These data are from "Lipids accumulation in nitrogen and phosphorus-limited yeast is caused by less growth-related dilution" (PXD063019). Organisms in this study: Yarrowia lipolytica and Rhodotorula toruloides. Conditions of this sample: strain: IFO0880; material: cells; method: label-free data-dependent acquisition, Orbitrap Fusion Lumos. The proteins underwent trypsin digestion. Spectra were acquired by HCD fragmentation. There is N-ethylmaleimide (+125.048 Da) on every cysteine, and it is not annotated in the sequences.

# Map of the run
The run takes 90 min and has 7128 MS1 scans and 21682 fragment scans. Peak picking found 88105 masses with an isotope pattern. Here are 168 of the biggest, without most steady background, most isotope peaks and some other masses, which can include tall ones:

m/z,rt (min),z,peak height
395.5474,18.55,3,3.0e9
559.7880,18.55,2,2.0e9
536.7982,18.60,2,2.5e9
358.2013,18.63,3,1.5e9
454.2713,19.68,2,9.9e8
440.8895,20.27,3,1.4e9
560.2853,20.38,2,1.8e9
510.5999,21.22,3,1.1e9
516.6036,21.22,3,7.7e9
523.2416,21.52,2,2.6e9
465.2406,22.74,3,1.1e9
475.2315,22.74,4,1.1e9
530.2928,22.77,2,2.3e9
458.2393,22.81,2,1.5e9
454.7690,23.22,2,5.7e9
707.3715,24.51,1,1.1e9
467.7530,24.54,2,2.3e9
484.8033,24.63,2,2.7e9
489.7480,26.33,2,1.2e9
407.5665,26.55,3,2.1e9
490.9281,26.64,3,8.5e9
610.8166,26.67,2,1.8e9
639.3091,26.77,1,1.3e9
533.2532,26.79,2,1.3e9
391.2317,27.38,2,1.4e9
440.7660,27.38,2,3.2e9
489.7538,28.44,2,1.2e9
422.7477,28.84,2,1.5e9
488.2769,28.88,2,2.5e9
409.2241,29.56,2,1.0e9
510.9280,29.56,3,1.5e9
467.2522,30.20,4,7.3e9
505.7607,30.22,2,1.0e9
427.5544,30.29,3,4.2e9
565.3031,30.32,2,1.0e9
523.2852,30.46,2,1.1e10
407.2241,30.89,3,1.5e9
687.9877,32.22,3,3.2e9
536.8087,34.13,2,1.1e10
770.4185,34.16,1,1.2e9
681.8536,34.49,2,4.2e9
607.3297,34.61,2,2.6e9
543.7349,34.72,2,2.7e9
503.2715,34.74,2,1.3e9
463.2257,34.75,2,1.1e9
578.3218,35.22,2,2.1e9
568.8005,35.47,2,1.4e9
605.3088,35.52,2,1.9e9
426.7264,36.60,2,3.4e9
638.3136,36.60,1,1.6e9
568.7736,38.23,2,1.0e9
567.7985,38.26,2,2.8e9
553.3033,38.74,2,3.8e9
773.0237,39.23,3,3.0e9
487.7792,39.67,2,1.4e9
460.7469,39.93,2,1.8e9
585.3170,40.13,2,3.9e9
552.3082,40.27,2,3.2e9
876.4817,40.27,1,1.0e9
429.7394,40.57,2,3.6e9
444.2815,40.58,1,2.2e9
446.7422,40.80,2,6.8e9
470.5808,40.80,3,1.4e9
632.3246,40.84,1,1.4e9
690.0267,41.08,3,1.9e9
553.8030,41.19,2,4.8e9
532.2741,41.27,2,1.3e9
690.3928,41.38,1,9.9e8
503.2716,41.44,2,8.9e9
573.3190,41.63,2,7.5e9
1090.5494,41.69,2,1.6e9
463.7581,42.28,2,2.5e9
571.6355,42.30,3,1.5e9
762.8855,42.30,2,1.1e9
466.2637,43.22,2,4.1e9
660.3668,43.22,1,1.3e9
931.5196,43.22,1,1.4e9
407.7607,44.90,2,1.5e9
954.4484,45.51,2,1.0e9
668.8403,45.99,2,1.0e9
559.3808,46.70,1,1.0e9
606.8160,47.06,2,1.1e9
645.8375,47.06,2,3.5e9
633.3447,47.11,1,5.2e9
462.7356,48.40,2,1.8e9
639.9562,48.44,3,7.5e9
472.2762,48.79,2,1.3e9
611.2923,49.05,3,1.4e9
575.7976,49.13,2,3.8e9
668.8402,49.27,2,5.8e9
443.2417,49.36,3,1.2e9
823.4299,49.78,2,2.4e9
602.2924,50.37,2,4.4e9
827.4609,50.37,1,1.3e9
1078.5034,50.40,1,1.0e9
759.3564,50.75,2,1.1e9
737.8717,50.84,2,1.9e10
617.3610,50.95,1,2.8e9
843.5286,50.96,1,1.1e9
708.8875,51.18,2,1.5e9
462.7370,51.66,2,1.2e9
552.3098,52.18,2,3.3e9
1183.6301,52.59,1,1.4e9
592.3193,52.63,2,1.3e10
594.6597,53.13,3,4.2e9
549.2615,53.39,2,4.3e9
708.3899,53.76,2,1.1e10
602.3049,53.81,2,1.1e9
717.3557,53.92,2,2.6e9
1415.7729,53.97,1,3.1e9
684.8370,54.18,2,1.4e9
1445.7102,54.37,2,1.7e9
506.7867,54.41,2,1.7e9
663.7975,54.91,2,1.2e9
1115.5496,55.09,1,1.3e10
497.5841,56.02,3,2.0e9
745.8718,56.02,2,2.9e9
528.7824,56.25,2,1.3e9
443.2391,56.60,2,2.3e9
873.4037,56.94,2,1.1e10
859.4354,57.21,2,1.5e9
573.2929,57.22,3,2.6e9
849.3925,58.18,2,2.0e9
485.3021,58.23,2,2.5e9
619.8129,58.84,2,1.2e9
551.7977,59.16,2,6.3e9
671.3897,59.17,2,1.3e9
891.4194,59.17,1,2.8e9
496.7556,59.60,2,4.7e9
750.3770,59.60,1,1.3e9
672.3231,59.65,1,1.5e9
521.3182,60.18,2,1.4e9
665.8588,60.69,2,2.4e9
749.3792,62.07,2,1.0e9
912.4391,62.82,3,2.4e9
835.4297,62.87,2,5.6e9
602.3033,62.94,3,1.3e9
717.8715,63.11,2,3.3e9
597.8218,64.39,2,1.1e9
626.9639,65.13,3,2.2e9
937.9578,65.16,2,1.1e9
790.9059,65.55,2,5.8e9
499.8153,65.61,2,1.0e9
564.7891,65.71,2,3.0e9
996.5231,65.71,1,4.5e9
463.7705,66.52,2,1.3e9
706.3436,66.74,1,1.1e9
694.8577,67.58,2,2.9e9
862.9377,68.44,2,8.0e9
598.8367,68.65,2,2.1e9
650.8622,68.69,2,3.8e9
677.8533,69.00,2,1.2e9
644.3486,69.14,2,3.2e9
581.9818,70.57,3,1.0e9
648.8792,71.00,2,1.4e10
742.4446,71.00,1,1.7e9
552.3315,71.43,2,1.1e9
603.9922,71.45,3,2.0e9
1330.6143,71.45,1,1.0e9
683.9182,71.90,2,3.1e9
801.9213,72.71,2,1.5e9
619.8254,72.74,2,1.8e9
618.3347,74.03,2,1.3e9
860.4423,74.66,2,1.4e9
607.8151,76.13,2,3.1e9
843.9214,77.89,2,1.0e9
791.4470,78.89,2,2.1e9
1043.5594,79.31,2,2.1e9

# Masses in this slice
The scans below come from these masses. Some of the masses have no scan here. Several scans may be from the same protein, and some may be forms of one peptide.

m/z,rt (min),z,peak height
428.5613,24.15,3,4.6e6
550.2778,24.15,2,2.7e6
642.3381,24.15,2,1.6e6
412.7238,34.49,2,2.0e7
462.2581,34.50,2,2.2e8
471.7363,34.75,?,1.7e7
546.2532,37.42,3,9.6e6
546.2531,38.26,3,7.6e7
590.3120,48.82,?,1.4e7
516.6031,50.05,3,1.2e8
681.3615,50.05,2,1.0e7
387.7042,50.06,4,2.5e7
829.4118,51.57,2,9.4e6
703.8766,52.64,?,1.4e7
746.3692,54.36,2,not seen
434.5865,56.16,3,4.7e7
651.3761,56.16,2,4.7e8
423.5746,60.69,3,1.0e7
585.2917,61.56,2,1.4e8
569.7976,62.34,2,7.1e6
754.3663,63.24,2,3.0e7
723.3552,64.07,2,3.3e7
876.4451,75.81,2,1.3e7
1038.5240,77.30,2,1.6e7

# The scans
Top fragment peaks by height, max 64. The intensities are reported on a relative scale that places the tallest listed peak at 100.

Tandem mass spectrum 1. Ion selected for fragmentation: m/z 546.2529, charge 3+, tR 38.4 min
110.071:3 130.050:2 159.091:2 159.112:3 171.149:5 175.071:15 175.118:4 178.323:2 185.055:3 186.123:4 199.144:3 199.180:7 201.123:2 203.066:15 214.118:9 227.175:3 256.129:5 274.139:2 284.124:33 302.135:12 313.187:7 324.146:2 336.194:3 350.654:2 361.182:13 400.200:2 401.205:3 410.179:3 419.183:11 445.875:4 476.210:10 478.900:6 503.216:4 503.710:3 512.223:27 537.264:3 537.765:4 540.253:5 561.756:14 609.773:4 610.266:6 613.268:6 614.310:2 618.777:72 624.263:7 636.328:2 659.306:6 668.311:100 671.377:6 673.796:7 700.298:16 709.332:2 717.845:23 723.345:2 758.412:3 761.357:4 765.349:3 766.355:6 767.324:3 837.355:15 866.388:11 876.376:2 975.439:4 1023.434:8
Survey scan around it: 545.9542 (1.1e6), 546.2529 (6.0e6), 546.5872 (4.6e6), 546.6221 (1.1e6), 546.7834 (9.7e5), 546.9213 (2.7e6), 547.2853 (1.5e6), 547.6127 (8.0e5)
Fragment matches:
175.118	y1
361.182	y3
476.210	y4
613.268	y5
700.298	y6
350.654	y6²⁺
837.355	y7
419.183	y7²⁺
1023.434	y8
512.223	y8²⁺
561.756	y9²⁺
618.777	y10²⁺
668.311	y11²⁺
445.875	y11³⁺
717.845	y12²⁺
478.900	y12³⁺
761.357	y13²⁺
203.066	b2
302.135	b3
401.205	b4
614.310	b6
410.179	y7-H2O²⁺
503.216	y8-H2O²⁺
503.710	y8-NH3²⁺
609.773	y10-H2O²⁺
610.266	y10-NH3²⁺
659.306	y11-H2O²⁺
709.332	y12-NH3²⁺
185.055	b2-H2O
284.124	b3-H2O
175.071	a2
274.139	a3
540.253	p-H2O³⁺
171.149	internal VV-CO
186.123	internal VN-CO
199.144	internal VV
214.118	internal VN
313.187	internal VVN
324.146	internal WH
400.200	internal NVW
110.071	H immonium
159.091	W immonium
Peptide call: DSVVNVWHSHN[+0.9840]GER, 99%
Source protein: Eukaryotic translation initiation factor 3 subunit I (FGENESH: predicted gene_14.185, A0A0K3CMA7)

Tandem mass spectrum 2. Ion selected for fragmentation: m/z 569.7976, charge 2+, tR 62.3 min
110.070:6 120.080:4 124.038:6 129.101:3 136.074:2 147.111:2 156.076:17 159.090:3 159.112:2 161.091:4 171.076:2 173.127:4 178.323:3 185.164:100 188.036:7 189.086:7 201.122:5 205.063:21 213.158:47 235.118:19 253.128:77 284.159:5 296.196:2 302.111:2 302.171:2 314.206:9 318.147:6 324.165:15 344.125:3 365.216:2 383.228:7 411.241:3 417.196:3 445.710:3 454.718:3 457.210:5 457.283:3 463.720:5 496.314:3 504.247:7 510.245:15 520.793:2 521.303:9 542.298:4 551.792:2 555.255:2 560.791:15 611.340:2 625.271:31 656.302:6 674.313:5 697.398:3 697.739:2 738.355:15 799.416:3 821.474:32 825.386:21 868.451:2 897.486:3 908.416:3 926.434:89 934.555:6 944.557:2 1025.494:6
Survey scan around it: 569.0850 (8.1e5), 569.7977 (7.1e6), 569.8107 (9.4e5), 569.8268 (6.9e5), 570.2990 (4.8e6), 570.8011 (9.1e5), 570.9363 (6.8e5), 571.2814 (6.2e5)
Fragment matches:
156.076	y1
253.128	y2
324.165	y3
510.245	y4
625.271	y5
738.355	y6
825.386	y7
926.434	y8
463.720	y8²⁺
1025.494	y9
213.158	b2
314.206	b3
235.118	y2-H2O
908.416	y8-H2O
454.718	y8-H2O²⁺
504.247	y9-H2O²⁺
296.196	b3-H2O
383.228	b4-H2O
496.314	b5-H2O
611.340	b6-H2O
868.451	b8-H2O
185.164	a2
560.791	p-H2O²⁺
161.091	internal TS-CO
171.076	internal TS-H2O
173.127	internal VT-CO
189.086	internal TS
201.122	internal VT
284.159	internal TSI-H2O
302.111	internal DW
302.171	internal TSI
417.196	internal TSID
110.070	H immonium
159.090	W immonium
Peptide call: LVTSIDWAPH, 99%
Source protein: Arp2/3 complex 41 kDa subunit (FGENESH: predicted gene_9.116, A0A0K3CGT4)

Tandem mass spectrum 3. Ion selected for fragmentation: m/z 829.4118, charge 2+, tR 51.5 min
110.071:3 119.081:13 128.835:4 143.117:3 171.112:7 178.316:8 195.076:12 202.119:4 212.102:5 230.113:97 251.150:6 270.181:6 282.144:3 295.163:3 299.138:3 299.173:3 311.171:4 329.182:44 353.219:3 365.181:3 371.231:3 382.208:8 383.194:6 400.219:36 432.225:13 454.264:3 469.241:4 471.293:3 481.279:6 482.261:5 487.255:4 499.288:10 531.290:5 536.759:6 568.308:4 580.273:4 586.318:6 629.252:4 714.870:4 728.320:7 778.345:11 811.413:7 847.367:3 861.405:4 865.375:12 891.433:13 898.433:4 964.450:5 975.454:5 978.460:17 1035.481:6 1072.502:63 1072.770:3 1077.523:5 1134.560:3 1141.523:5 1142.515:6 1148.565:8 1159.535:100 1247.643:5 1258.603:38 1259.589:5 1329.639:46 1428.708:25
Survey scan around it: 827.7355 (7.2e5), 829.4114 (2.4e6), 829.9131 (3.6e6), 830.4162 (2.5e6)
Fragment matches:
295.163	y2
432.225	y3
531.290	y4
861.405	y7
975.454	y8
1072.502	y9
536.759	y9²⁺
1159.535	y10
580.273	y10²⁺
1258.603	y11
1329.639	y12
1428.708	y13
230.113	b2
329.182	b3
400.219	b4
499.288	b5
586.318	b6
1141.523	y10-H2O
1142.515	y10-NH3
212.102	b2-H2O
311.171	b3-H2O
382.208	b4-H2O
383.194	b4-NH3
481.279	b5-H2O
482.261	b5-NH3
568.308	b6-H2O
202.119	a2
471.293	a5
143.117	internal VA-CO
171.112	internal VA
251.150	internal HI
270.181	internal VAV
299.173	internal QVA
110.071	H immonium
Peptide call: TQVAVSPNSNEVHIY, 99%
Source protein: Arp2/3 complex 41 kDa subunit (FGENESH: predicted gene_9.116, A0A0K3CGT4)

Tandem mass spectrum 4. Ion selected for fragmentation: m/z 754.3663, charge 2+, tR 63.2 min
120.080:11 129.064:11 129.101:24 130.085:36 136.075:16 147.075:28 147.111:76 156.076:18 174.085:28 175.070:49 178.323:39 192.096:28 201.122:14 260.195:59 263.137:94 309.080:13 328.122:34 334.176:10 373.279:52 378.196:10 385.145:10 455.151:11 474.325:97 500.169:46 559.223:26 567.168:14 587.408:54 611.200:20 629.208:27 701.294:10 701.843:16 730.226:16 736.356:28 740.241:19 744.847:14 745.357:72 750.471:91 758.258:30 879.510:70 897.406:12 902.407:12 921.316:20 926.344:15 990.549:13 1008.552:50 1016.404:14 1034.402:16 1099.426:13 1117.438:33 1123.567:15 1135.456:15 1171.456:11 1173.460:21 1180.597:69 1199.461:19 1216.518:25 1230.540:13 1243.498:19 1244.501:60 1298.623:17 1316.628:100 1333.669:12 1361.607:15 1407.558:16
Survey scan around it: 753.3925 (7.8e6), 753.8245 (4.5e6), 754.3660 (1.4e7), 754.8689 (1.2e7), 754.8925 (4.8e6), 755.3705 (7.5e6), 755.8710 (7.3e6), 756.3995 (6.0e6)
Fragment matches:
147.111	y1
260.195	y2
373.279	y3
474.325	y4
587.408	y5
750.471	y6
879.510	y7
1008.552	y8
1123.567	y9
1180.597	y10
1333.669	y11
175.070	b2
328.122	b3
385.145	b4
500.169	b5
629.208	b6
758.258	b7
921.316	b8
1034.402	b9
1135.456	b10
1361.607	b12
129.101	y1-H2O
130.085	y1-NH3
990.549	y8-H2O
1316.628	y11-NH3
701.843	y12-H2O²⁺
611.200	b6-H2O
740.241	b7-H2O
1117.438	b10-H2O
559.223	b10-H2O²⁺
147.075	a2
745.357	p-H2O²⁺
455.151	internal H[+15.9949]GDE
136.075	Y immonium
Peptide call: SSH[+15.9949]GDEEYLTLIK, 90%
Source protein: Eukaryotic translation initiation factor 3 subunit I (FGENESH: predicted gene_14.185, A0A0K3CMA7)

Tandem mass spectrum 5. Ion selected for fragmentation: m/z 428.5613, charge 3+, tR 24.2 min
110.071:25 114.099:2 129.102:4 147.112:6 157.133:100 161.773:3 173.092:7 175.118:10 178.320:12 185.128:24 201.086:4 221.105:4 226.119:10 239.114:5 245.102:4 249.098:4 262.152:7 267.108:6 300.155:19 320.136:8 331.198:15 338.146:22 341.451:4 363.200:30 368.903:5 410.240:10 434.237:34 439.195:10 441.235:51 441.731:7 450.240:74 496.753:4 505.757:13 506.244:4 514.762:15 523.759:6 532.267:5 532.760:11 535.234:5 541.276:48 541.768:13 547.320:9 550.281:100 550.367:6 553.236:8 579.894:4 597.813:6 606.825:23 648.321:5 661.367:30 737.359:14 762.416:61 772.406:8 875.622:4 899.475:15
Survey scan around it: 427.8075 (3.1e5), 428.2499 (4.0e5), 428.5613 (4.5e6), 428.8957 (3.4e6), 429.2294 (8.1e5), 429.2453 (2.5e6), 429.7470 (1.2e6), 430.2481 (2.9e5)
Fragment matches:
175.118	y1
262.152	y2
363.200	y3
434.237	y4
547.320	y5
661.367	y6
762.416	y7
899.475	y8
450.240	y8²⁺
514.762	y9²⁺
550.281	y10²⁺
606.825	y11²⁺
185.128	b2
737.359	b7
441.235	y8-H2O²⁺
441.731	y8-NH3²⁺
505.757	y9-H2O²⁺
506.244	y9-NH3²⁺
541.276	y10-H2O²⁺
541.768	y10-NH3²⁺
597.813	y11-H2O²⁺
157.133	a2
173.092	internal AT
201.086	internal AE
221.105	internal HT-H2O
239.114	internal HT
249.098	internal EH-H2O
267.108	internal EH
320.136	internal AEH-H2O
338.146	internal AEH
439.195	internal AEHT
110.071	H immonium
Peptide call: ALAEHTNLATSR, 99%
Source protein: Proteophosphoglycan 5 (FGENESH: predicted gene_3.106, A0A0K3C7X3)

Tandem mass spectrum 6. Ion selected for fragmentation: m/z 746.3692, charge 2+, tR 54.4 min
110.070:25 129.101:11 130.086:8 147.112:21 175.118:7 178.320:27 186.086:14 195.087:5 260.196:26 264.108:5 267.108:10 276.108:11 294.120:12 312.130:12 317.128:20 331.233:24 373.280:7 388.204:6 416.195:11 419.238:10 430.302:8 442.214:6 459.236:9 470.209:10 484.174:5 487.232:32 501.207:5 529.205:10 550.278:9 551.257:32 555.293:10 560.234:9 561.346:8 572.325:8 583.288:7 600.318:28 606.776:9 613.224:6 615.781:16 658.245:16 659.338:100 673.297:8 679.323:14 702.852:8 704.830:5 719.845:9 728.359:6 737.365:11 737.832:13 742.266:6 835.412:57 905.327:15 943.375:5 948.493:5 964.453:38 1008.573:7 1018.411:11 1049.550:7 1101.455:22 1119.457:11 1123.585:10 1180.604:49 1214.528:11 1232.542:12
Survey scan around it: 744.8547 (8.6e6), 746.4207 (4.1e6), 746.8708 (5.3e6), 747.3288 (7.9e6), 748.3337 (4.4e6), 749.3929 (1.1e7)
Against scan 4, this peptide measures about 15.99 Da lighter. Recurring here: that scan's y1, y2, y3, y9 and y10. Moved by the same mass: that scan's b3 to 312.130, b5 to 484.174, b6 to 613.224, b7 to 742.266, b8 to 905.327.
Fragment matches:
147.112	y1
260.196	y2
373.280	y3
1123.585	y9
1180.604	y10
659.338	y11²⁺
702.852	y12²⁺
312.130	b3
484.174	b5
613.224	b6
742.266	b7
905.327	b8
1018.411	b9
1119.457	b10
560.234	b10²⁺
1232.542	b11
129.101	y1-H2O
130.086	y1-NH3
294.120	b3-H2O
1101.455	b10-H2O
1214.528	b11-H2O
737.365	p-H2O²⁺
195.087	internal HG
110.070	H immonium
Peptide call: SSHGDEEYLTLIK, 99%
Source protein: Eukaryotic translation initiation factor 3 subunit I (FGENESH: predicted gene_14.185, A0A0K3CMA7)

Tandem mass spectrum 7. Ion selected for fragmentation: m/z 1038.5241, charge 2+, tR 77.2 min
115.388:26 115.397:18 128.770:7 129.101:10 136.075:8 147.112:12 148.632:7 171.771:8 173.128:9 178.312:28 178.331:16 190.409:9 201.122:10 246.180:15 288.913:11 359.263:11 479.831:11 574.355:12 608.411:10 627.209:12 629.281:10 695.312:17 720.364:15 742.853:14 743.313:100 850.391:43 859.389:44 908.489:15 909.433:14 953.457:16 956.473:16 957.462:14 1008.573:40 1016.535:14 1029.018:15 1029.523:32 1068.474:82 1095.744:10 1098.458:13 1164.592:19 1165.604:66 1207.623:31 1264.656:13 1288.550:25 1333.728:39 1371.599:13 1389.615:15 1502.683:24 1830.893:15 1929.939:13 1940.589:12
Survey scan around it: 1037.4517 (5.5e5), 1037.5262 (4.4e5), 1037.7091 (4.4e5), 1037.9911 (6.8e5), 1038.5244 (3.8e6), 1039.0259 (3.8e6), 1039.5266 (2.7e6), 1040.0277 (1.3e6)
Fragment matches:
147.112	y1
246.180	y2
359.263	y3
574.355	y5
1008.573	y9
1333.728	y12
743.313	b6
953.457	b8
1068.474	b9
1288.550	b11
1389.615	b12
695.312	b12²⁺
1502.683	b13
859.389	b15²⁺
1830.893	b16
1929.939	b17
129.101	y1-H2O
627.209	b5-NH3
1371.599	b12-H2O
742.853	b13-H2O²⁺
850.391	b15-H2O²⁺
956.473	b17-H2O²⁺
1029.523	p-H2O²⁺
136.075	Y immonium
Peptide call: CRDSGVPLDGYTINTLVK, 99%
Source protein: BY PROTMAP: gi|472582692|gb|EMS20370.1| pentatricopeptide repeat protein [Rhodosporidium toruloides NP11] gi|647398986|emb|CDR43350.1| RHTO0S08e00386g1_1 [Rhodosporidium toruloides] (FGENESH: predicted gene_5.269, A0A0K3CD92)

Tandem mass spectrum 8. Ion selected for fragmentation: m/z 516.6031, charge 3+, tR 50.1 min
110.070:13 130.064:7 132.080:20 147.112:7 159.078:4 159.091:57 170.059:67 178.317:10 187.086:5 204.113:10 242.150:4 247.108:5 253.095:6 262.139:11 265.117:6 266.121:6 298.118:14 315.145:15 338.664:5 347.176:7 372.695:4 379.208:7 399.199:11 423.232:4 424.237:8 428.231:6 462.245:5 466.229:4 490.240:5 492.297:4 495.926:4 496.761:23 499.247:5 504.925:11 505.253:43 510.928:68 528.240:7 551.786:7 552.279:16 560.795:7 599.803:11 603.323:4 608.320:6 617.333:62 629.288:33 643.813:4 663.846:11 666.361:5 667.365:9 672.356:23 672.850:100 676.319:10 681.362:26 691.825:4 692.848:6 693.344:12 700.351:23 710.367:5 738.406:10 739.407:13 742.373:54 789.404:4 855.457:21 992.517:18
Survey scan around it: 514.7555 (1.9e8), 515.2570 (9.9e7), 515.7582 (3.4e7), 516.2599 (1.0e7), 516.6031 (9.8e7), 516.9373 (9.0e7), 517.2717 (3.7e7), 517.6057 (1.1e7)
Fragment matches:
147.112	y1
262.139	y2
399.199	y3
528.240	y4
629.288	y5
742.373	y6
855.457	y7
992.517	y8
496.761	y8²⁺
560.795	y9²⁺
617.333	y10²⁺
681.362	y11²⁺
315.145	b2
428.231	b3
693.344	b5
347.176	b5²⁺
551.786	y9-H2O²⁺
552.279	y9-NH3²⁺
672.356	y11-H2O²⁺
672.850	y11-NH3²⁺
298.118	b2-NH3
676.319	b5-NH3
338.664	b5-NH3²⁺
789.404	b6-NH3
510.928	p-NH3³⁺
242.150	internal QL
253.095	internal HD
379.208	internal LQH
110.070	H immonium
159.091	W immonium
Peptide call: WQLQHILTEHDK, 99%
Source protein: Arp2/3 complex 41 kDa subunit (FGENESH: predicted gene_9.116, A0A0K3CGT4)

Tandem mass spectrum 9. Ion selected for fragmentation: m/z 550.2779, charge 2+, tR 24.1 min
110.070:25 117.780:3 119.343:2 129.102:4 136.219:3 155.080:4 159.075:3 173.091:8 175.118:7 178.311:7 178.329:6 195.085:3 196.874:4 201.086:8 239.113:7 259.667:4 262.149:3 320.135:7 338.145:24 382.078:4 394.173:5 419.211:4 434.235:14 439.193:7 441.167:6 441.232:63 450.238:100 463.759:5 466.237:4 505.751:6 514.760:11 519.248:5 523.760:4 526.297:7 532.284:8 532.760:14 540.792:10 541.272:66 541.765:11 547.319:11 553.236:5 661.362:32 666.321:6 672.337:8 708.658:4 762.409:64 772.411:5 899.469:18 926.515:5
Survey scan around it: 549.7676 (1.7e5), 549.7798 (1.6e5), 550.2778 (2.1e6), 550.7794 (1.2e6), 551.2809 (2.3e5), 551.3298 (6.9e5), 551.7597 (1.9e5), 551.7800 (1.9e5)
Relative to scan 5, this peptide measures about 184.12 Da lighter. The two peak together, so the shorter may have broken off the longer in the ion source. Recurring here: scan 5's y2, y4, y5, y6, y7, y8, y8²⁺ and y9²⁺. Moved by the same mass: scan 5's b7 to 553.236 (b5 here).
Fragment matches:
175.118	y1
262.149	y2
434.235	y4
547.319	y5
661.362	y6
762.409	y7
899.469	y8
450.238	y8²⁺
514.760	y9²⁺
201.086	b2
338.145	b3
439.193	b4
553.236	b5
666.321	b6
441.232	y8-H2O²⁺
505.751	y9-H2O²⁺
320.135	b3-H2O
173.091	a2
541.272	p-H2O²⁺
541.765	p-NH3²⁺
239.113	internal HT
466.237	internal HTNL
110.070	H immonium
Peptide call: AEHTNLATSR, 99%
Source protein: Proteophosphoglycan 5 (FGENESH: predicted gene_3.106, A0A0K3C7X3)

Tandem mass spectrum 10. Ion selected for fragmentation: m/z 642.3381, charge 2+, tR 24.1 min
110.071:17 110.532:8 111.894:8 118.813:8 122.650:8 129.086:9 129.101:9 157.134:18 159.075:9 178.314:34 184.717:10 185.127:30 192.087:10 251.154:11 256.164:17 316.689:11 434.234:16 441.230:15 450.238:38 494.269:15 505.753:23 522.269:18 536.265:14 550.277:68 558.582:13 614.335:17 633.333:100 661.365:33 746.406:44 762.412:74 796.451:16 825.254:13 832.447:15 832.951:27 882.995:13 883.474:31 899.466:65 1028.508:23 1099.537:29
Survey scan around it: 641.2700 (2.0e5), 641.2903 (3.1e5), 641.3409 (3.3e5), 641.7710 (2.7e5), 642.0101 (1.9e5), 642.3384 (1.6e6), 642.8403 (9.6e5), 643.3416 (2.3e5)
Same neutral mass as scan 5, in a different charge state and at about the same time. Shared peaks include scan 5's b2, y4, y6, y7, y8, y8²⁺ and y10²⁺.
Fragment matches:
434.234	y4
661.365	y6
762.412	y7
899.466	y8
450.238	y8²⁺
1028.508	y9
1099.537	y10
550.277	y10²⁺
185.127	b2
256.164	b3
522.269	b5
441.230	y8-H2O²⁺
505.753	y9-H2O²⁺
832.447	b8-H2O
157.134	a2
494.269	a5
633.333	p-H2O²⁺
110.071	H immonium
Peptide call: ALAEHTNLATSR, 99%
Source protein: Proteophosphoglycan 5 (FGENESH: predicted gene_3.106, A0A0K3C7X3)

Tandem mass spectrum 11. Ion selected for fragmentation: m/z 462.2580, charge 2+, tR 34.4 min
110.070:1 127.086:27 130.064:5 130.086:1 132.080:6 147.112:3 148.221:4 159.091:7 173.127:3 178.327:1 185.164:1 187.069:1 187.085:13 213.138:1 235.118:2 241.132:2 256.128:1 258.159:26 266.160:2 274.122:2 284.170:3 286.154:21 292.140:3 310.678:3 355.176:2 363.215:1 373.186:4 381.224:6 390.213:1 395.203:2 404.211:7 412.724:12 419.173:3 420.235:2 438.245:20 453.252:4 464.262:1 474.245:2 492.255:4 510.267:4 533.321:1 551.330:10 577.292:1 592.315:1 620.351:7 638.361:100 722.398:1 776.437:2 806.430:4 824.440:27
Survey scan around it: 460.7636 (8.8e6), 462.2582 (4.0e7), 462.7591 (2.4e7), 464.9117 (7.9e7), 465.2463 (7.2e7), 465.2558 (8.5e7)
Fragment matches:
147.112	y1
284.170	y2
381.224	y3
438.245	y4
551.330	y5
638.361	y6
824.440	y7
412.724	y7²⁺
286.154	b2
373.186	b3
130.086	y1-NH3
266.160	y2-H2O
363.215	y3-H2O
420.235	y4-H2O
620.351	y6-H2O
310.678	y6-H2O²⁺
806.430	y7-H2O
404.211	y7-NH3²⁺
355.176	b3-H2O
258.159	a2
453.252	p-H2O²⁺
235.118	internal PH
292.140	internal GPH
110.070	H immonium
159.091	W immonium
Peptide call: VWSIGPHK, 99%
Source protein: Eukaryotic translation initiation factor 3 subunit I (FGENESH: predicted gene_14.185, A0A0K3CMA7)

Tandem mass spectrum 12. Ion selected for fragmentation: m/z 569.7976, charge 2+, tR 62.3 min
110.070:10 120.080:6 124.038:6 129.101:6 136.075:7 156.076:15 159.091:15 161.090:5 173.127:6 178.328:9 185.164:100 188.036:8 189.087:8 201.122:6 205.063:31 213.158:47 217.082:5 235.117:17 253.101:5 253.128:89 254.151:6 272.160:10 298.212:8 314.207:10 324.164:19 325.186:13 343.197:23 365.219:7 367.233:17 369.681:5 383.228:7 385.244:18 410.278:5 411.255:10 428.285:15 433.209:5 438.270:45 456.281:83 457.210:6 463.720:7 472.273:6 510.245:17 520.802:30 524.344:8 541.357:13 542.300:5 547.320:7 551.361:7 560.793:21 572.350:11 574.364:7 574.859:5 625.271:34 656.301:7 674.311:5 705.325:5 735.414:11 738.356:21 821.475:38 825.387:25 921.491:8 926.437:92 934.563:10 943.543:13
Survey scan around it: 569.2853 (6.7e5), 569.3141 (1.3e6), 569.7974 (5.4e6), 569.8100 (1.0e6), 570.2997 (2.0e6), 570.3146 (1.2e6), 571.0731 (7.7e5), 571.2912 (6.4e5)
Same precursor as scan 2 and at about the same time. Shared peaks include that scan's y2, y3, y4, y5, y6, y7, y8 and y8²⁺.
Fragment matches:
156.076	y1
253.128	y2
324.164	y3
510.245	y4
625.271	y5
738.356	y6
369.681	y6²⁺
825.387	y7
926.437	y8
463.720	y8²⁺
213.158	b2
314.207	b3
235.117	y2-H2O
383.228	b4-H2O
185.164	a2
560.793	p-H2O²⁺
161.090	internal TS-CO
173.127	internal VT-CO
189.087	internal TS
201.122	internal VT
110.070	H immonium
159.091	W immonium
Peptide call: LVTSIDWAPH, 99%
Source protein: Arp2/3 complex 41 kDa subunit (FGENESH: predicted gene_9.116, A0A0K3CGT4)

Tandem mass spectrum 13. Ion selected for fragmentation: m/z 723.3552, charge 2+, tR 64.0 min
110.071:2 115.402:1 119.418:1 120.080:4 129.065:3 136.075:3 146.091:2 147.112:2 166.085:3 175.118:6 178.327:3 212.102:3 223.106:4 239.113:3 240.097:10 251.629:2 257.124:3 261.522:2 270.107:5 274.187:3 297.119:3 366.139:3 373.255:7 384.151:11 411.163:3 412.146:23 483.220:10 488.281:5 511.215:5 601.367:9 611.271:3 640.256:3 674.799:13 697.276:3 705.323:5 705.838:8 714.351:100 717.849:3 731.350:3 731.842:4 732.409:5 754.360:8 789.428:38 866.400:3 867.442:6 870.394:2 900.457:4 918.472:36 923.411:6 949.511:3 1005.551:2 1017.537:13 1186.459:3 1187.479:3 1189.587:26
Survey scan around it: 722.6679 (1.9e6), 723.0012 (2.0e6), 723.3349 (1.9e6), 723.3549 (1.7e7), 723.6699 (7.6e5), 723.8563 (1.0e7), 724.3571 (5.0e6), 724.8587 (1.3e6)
Fragment matches:
175.118	y1
274.187	y2
373.255	y3
488.281	y4
601.367	y5
732.409	y6
789.428	y7
918.472	y8
1017.537	y9
1189.587	y11
257.124	b2
900.457	y8-H2O
239.113	b2-H2O
240.097	b2-NH3
297.119	b3-NH3
411.163	b4-H2O
412.146	b4-NH3
511.215	b5-NH3
640.256	b6-NH3
697.276	b7-NH3
714.351	p-H2O²⁺
Peptide call: QQGDVEGMLDVVR, 99%
Source protein: BY PROTMAP: gi|472582692|gb|EMS20370.1| pentatricopeptide repeat protein [Rhodosporidium toruloides NP11] gi|647398986|emb|CDR43350.1| RHTO0S08e00386g1_1 [Rhodosporidium toruloides] (FGENESH: predicted gene_5.269, A0A0K3CD92)

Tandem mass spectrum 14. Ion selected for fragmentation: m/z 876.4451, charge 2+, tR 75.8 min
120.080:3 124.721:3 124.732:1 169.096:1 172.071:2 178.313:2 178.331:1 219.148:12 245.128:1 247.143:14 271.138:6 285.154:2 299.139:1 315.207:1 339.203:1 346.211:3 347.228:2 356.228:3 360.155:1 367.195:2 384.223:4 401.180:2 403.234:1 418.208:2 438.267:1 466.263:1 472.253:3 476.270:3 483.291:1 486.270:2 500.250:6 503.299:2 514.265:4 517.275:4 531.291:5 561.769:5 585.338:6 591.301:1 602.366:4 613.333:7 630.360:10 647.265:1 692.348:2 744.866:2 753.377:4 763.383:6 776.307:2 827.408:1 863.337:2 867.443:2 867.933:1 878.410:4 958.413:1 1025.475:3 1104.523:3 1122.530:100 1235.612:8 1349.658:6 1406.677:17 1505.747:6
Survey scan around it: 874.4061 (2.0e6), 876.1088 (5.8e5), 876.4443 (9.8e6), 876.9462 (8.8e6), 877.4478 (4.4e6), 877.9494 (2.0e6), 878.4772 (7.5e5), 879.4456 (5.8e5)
Fragment matches:
347.228	y3
476.270	y4
591.301	y5
692.348	y6
763.383	y7
878.410	y8
1025.475	y9
1122.530	y10
561.769	y10²⁺
1235.612	y11
1349.658	y12
1406.677	y13
1505.747	y14
753.377	y14²⁺
247.143	b2
346.211	b3
403.234	b4
517.275	b5
630.360	b6
1104.523	y10-H2O
744.866	y14-NH3²⁺
500.250	b5-NH3
613.333	b6-NH3
219.148	a2
602.366	a6
867.443	p-H2O²⁺
867.933	p-NH3²⁺
172.071	internal GN
245.128	internal PF
271.138	internal VGN
285.154	internal GNL
360.155	internal PFD
384.223	internal VGNL
418.208	internal FVGN
472.253	internal NLPF
647.265	internal PFDATD
120.080	F immonium
Peptide call: VFVGNLPFDATDESIK, 99%
Source protein: FGENESH: predicted gene_12.179 protein (FGENESH: predicted gene_12.179, A0A0K3CMF4)

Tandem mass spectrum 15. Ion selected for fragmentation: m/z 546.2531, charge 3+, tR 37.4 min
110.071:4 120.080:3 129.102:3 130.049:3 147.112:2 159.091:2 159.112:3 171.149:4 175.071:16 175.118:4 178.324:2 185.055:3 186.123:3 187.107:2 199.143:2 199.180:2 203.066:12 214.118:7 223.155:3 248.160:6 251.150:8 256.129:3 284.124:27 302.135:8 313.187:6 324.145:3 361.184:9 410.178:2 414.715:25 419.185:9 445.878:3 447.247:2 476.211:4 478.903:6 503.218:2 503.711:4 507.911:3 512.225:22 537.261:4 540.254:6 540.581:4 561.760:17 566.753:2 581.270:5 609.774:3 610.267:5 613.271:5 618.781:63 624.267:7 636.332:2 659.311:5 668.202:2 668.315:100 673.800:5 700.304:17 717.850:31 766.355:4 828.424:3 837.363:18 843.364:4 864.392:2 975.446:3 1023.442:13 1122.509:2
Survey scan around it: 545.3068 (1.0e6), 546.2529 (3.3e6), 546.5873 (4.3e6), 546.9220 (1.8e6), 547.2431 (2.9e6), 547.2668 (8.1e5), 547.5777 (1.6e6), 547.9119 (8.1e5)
Same precursor as scan 1. Shared peaks include that scan's y8, y8²⁺, y9²⁺, y10²⁺, y11²⁺, y11³⁺, y12²⁺ and y12³⁺.
Fragment matches:
175.118	y1
361.184	y3
476.211	y4
613.271	y5
700.304	y6
837.363	y7
419.185	y7²⁺
1023.442	y8
512.225	y8²⁺
1122.509	y9
561.760	y9²⁺
618.781	y10²⁺
668.315	y11²⁺
445.878	y11³⁺
717.850	y12²⁺
478.903	y12³⁺
507.911	y13³⁺
203.066	b2
302.135	b3
410.178	y7-H2O²⁺
503.218	y8-H2O²⁺
503.711	y8-NH3²⁺
609.774	y10-H2O²⁺
610.267	y10-NH3²⁺
659.311	y11-H2O²⁺
185.055	b2-H2O
284.124	b3-H2O
175.071	a2
540.254	p-H2O³⁺
540.581	p-NH3³⁺
159.112	internal SV-CO
171.149	internal VV-CO
186.123	internal VN-CO
187.107	internal SV
199.143	internal VV
214.118	internal VN
313.187	internal VVN
324.145	internal WH
537.261	internal NVWH
110.071	H immonium
159.091	W immonium
Peptide call: DSVVNVWHSHN[+0.9840]GER, 99%
Source protein: Eukaryotic translation initiation factor 3 subunit I (FGENESH: predicted gene_14.185, A0A0K3CMA7)

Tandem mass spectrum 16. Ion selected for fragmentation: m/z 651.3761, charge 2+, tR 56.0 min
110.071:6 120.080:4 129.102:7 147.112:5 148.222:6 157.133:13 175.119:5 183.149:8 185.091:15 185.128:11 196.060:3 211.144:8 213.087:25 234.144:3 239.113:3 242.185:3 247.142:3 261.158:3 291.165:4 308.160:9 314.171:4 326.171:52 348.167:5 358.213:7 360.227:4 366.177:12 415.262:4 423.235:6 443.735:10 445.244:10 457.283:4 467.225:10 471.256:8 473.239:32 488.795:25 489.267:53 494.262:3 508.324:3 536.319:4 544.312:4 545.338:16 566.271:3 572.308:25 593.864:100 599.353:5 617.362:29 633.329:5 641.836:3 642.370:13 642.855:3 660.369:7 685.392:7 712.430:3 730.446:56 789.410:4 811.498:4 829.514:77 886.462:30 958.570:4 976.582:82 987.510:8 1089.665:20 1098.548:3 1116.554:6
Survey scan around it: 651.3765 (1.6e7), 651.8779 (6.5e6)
Fragment matches:
147.112	y1
234.144	y2
291.165	y3
489.267	y5
617.362	y6
730.446	y7
829.514	y8
415.262	y8²⁺
976.582	y9
488.795	y9²⁺
1089.665	y10
545.338	y10²⁺
593.864	y11²⁺
213.087	b2
326.171	b3
473.239	b4
572.308	b5
685.392	b6
129.102	y1-H2O
471.256	y5-H2O
599.353	y6-H2O
712.430	y7-H2O
811.498	y8-H2O
958.570	y9-H2O
308.160	b3-H2O
185.091	a2
445.244	a4
544.312	a5
642.370	p-H2O²⁺
183.149	internal PL-CO
211.144	internal PL
242.185	internal IK
247.142	internal FV
261.158	internal LF
358.213	internal PLF
360.227	internal LFV
457.283	internal PLFV
120.080	F immonium
Peptide call: DPLFVIKPTGSK, 99%
Source protein: Eukaryotic translation initiation factor 3 subunit I (FGENESH: predicted gene_14.185, A0A0K3CMA7)

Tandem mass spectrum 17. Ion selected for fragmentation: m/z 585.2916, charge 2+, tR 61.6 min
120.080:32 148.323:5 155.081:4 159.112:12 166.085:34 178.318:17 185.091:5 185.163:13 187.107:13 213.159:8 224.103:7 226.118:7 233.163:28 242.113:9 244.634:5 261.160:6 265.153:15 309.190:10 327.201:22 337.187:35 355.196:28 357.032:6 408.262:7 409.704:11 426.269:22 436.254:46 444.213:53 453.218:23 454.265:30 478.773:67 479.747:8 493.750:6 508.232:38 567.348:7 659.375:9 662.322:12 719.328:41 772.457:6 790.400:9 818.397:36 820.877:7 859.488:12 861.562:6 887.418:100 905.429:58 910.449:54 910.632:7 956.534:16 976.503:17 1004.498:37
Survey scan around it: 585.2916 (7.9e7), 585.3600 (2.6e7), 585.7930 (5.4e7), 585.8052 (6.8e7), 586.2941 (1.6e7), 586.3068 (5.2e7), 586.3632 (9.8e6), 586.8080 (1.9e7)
Fragment matches:
166.085	y1
265.153	y2
508.232	b4
719.328	b7
818.397	b8
409.704	b8²⁺
905.429	b9
453.218	b9²⁺
1004.498	b10
887.418	b9-H2O
444.213	b9-H2O²⁺
493.750	b10-H2O²⁺
790.400	a8
976.503	a10
155.081	internal PG
159.112	internal VS-CO
187.107	internal VS
120.080	F immonium
Peptide call: RMGYPGGVSVF, 99%
Source protein: Eukaryotic translation initiation factor 3 subunit I (FGENESH: predicted gene_14.185, A0A0K3CMA7)

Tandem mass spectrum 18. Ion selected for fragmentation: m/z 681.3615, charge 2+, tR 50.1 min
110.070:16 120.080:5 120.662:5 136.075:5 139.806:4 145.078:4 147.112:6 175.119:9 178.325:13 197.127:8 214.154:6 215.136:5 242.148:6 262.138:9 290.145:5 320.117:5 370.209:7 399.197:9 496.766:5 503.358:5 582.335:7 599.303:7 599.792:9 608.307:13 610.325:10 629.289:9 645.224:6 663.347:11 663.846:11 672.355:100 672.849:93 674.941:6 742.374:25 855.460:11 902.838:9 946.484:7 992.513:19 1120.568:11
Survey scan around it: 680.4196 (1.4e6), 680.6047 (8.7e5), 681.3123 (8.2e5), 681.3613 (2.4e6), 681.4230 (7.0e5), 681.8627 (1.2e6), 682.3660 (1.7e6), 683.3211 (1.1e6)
Compared with scan 8, this peptide measures about 186.08 Da lighter. The two peak together, so the shorter may have broken off the longer in the ion source. The peaks in common include scan 8's y1, y2, y3, y5, y6, y7, y8 and y8²⁺. Moved by the same mass: scan 8's b3 to 242.148 (b2 here).
Fragment matches:
147.112	y1
262.138	y2
399.197	y3
629.289	y5
742.374	y6
855.460	y7
992.513	y8
496.766	y8²⁺
1120.568	y9
242.148	b2
370.209	b3
608.307	b10²⁺
946.484	b8-NH3
599.303	b10-H2O²⁺
599.792	b10-NH3²⁺
214.154	a2
672.355	p-H2O²⁺
672.849	p-NH3²⁺
110.070	H immonium
Peptide call: QLQHILTEHDK, 99%
Source protein: Arp2/3 complex 41 kDa subunit (FGENESH: predicted gene_9.116, A0A0K3CGT4)

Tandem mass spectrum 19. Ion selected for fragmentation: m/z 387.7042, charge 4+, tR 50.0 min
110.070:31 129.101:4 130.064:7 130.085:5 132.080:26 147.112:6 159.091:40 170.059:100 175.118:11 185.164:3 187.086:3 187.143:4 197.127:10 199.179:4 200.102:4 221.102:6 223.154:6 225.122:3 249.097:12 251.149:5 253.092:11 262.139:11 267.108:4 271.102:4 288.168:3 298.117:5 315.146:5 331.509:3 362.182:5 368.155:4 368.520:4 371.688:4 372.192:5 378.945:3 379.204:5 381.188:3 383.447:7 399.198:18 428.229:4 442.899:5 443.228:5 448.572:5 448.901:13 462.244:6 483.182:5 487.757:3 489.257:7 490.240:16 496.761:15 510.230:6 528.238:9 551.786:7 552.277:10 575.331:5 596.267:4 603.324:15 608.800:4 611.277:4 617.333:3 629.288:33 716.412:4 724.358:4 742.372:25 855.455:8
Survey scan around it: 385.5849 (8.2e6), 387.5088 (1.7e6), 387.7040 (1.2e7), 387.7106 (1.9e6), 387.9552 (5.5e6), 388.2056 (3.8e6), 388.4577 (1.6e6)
Same neutral mass as scan 8, at another charge and at about the same time. The peaks in common include scan 8's y2, y3, y4, y5, y6, y7, y8²⁺ and y10²⁺.
Fragment matches:
147.112	y1
262.139	y2
399.198	y3
200.102	y3²⁺
528.238	y4
629.288	y5
742.372	y6
371.688	y6²⁺
855.455	y7
496.761	y8²⁺
331.509	y8³⁺
617.333	y10²⁺
315.146	b2
428.229	b3
129.101	y1-H2O
130.085	y1-NH3
381.188	y3-H2O
510.230	y4-H2O
611.277	y5-H2O
724.358	y6-H2O
487.757	y8-H2O²⁺
551.786	y9-H2O²⁺
552.277	y9-NH3²⁺
298.117	b2-NH3
383.447	p-NH3⁴⁺
223.154	internal HI-CO
249.097	internal EH-H2O
251.149	internal HI
253.092	internal HD
267.108	internal EH
368.155	internal TEH
483.182	internal TEHD
110.070	H immonium
159.091	W immonium
Peptide call: WQLQHILTEHDK, 99%
Source protein: Arp2/3 complex 41 kDa subunit (FGENESH: predicted gene_9.116, A0A0K3CGT4)

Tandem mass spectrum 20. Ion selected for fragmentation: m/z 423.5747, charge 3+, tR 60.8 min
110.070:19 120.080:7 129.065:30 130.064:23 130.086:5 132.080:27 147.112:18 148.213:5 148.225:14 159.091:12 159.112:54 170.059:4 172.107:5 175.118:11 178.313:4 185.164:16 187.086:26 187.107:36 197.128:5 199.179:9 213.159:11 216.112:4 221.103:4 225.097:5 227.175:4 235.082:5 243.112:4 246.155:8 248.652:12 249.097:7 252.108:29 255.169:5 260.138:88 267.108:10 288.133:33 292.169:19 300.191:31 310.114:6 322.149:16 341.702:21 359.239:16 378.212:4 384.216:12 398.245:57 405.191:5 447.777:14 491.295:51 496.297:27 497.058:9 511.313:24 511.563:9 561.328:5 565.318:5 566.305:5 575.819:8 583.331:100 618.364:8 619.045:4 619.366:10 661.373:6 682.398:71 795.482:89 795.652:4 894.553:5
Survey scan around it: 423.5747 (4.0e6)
Fragment matches:
175.118	y1
246.155	y2
359.239	y3
496.297	y4
248.652	y4²⁺
583.331	y5
292.169	y5²⁺
682.398	y6
341.702	y6²⁺
795.482	y7
398.245	y7²⁺
894.553	y8
447.777	y8²⁺
491.295	y9²⁺
288.133	b2
565.318	y5-H2O
566.305	y5-NH3
575.819	y10-NH3²⁺
260.138	a2
159.112	internal SV-CO
185.164	internal VL-CO
187.107	internal SV
213.159	internal VL
225.097	internal SH
300.191	internal SVL
110.070	H immonium
159.091	W immonium
Peptide call: TWSVLVSHLAR, 99%
Source protein: BY PROTMAP: gi|472582692|gb|EMS20370.1| pentatricopeptide repeat protein [Rhodosporidium toruloides NP11] gi|647398986|emb|CDR43350.1| RHTO0S08e00386g1_1 [Rhodosporidium toruloides] (FGENESH: predicted gene_5.269, A0A0K3CD92)

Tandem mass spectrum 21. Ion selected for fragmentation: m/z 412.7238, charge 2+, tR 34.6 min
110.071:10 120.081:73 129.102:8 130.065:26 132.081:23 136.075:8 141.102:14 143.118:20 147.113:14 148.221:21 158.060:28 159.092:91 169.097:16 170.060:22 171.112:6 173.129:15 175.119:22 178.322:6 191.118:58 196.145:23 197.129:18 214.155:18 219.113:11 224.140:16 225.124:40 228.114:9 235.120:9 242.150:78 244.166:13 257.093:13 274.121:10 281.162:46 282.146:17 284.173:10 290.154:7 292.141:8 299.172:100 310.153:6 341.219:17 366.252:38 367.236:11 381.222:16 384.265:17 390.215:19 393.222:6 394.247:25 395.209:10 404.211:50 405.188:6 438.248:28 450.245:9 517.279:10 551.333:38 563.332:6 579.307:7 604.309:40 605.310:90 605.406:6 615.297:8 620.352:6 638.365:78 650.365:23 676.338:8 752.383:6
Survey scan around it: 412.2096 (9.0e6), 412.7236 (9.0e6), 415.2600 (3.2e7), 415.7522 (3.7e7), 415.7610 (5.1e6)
Against scan 11, this peptide measures about 99.07 Da lighter. The two peak together, so the shorter may have broken off the longer in the ion source. Recurring here: scan 11's y1, y2, y3, y4, y5 and y6. Moved by the same mass: that scan's b3 to 274.121 (b2 here).
Fragment matches:
147.113	y1
284.173	y2
381.222	y3
438.248	y4
551.333	y5
638.365	y6
274.121	b2
129.102	y1-H2O
620.352	y6-H2O
404.211	p-NH3²⁺
292.141	internal GPH
110.071	H immonium
159.092	W immonium
Peptide call: WSIGPHK, 99%
Source protein: Eukaryotic translation initiation factor 3 subunit I (FGENESH: predicted gene_14.185, A0A0K3CMA7)

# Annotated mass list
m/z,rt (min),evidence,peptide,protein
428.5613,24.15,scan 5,ALAEHTNLATSR,Proteophosphoglycan 5 (A0A0K3C7X3)
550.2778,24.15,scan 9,AEHTNLATSR,Proteophosphoglycan 5 (A0A0K3C7X3)
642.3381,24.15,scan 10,ALAEHTNLATSR,Proteophosphoglycan 5 (A0A0K3C7X3)
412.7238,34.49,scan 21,WSIGPHK,Eukaryotic translation initiation factor 3 subunit I (A0A0K3CMA7)
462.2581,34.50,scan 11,VWSIGPHK,Eukaryotic translation initiation factor 3 subunit I (A0A0K3CMA7)
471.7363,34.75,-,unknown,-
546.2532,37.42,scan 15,DSVVNVWHSHN[+0.9840]GER,Eukaryotic translation initiation factor 3 subunit I (A0A0K3CMA7)
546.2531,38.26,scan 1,DSVVNVWHSHN[+0.9840]GER,Eukaryotic translation initiation factor 3 subunit I (A0A0K3CMA7)
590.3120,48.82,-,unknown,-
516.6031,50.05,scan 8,WQLQHILTEHDK,Arp2/3 complex 41 kDa subunit (A0A0K3CGT4)
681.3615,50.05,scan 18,QLQHILTEHDK,Arp2/3 complex 41 kDa subunit (A0A0K3CGT4)
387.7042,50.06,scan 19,WQLQHILTEHDK,Arp2/3 complex 41 kDa subunit (A0A0K3CGT4)
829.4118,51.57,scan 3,TQVAVSPNSNEVHIY,Arp2/3 complex 41 kDa subunit (A0A0K3CGT4)
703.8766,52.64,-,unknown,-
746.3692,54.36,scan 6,SSHGDEEYLTLIK,Eukaryotic translation initiation factor 3 subunit I (A0A0K3CMA7)
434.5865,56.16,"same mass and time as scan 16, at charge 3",DPLFVIKPTGSK,Eukaryotic translation initiation factor 3 subunit I (A0A0K3CMA7)
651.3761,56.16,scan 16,DPLFVIKPTGSK,Eukaryotic translation initiation factor 3 subunit I (A0A0K3CMA7)
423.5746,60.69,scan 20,TWSVLVSHLAR,BY PROTMAP: gi|472582692|gb|EMS20370.1| pentatricopeptide repeat protein [Rhodosporidium toruloides NP11] gi|647398986|emb|CDR43350.1| RHTO0S08e00386g1_1 [Rhodosporidium toruloides] (A0A0K3CD92)
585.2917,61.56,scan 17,RMGYPGGVSVF,Eukaryotic translation initiation factor 3 subunit I (A0A0K3CMA7)
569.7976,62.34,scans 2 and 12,LVTSIDWAPH,Arp2/3 complex 41 kDa subunit (A0A0K3CGT4)
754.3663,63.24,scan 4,SSH[+15.9949]GDEEYLTLIK,Eukaryotic translation initiation factor 3 subunit I (A0A0K3CMA7)
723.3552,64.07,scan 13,QQGDVEGMLDVVR,BY PROTMAP: gi|472582692|gb|EMS20370.1| pentatricopeptide repeat protein [Rhodosporidium toruloides NP11] gi|647398986|emb|CDR43350.1| RHTO0S08e00386g1_1 [Rhodosporidium toruloides] (A0A0K3CD92)
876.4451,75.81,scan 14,VFVGNLPFDATDESIK,FGENESH: predicted gene_12.179 protein (A0A0K3CMF4)
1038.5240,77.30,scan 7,CRDSGVPLDGYTINTLVK,BY PROTMAP: gi|472582692|gb|EMS20370.1| pentatricopeptide repeat protein [Rhodosporidium toruloides NP11] gi|647398986|emb|CDR43350.1| RHTO0S08e00386g1_1 [Rhodosporidium toruloides] (A0A0K3CD92)

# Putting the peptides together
- Scans 1, 4, 6, 11, 15, 16, 17 and 21: 6 peptides of Eukaryotic translation initiation factor 3 subunit I (FGENESH: predicted gene_14.185, A0A0K3CMA7). These scans cover residues 31-44, 115-125, 138-149 and 217-237 of its 345 residues.
- Scans 2, 3, 8, 12, 18 and 19: 4 peptides of Arp2/3 complex 41 kDa subunit (FGENESH: predicted gene_9.116, A0A0K3CGT4). These scans cover residues 22-36 and 43-64 of its 1022 residues.
- Scans 5, 9 and 10: 2 peptides of Proteophosphoglycan 5 (FGENESH: predicted gene_3.106, A0A0K3C7X3). These scans cover residues 1011-1022 of its 1156 residues.
- Scans 7, 13 and 20: 3 peptides of BY PROTMAP: gi|472582692|gb|EMS20370.1| pentatricopeptide repeat protein [Rhodosporidium toruloides NP11] gi|647398986|emb|CDR43350.1| RHTO0S08e00386g1_1 [Rhodosporidium toruloides] (FGENESH: predicted gene_5.269, A0A0K3CD92). These scans cover residues 178-190, 318-335 and 366-376 of its 785 residues.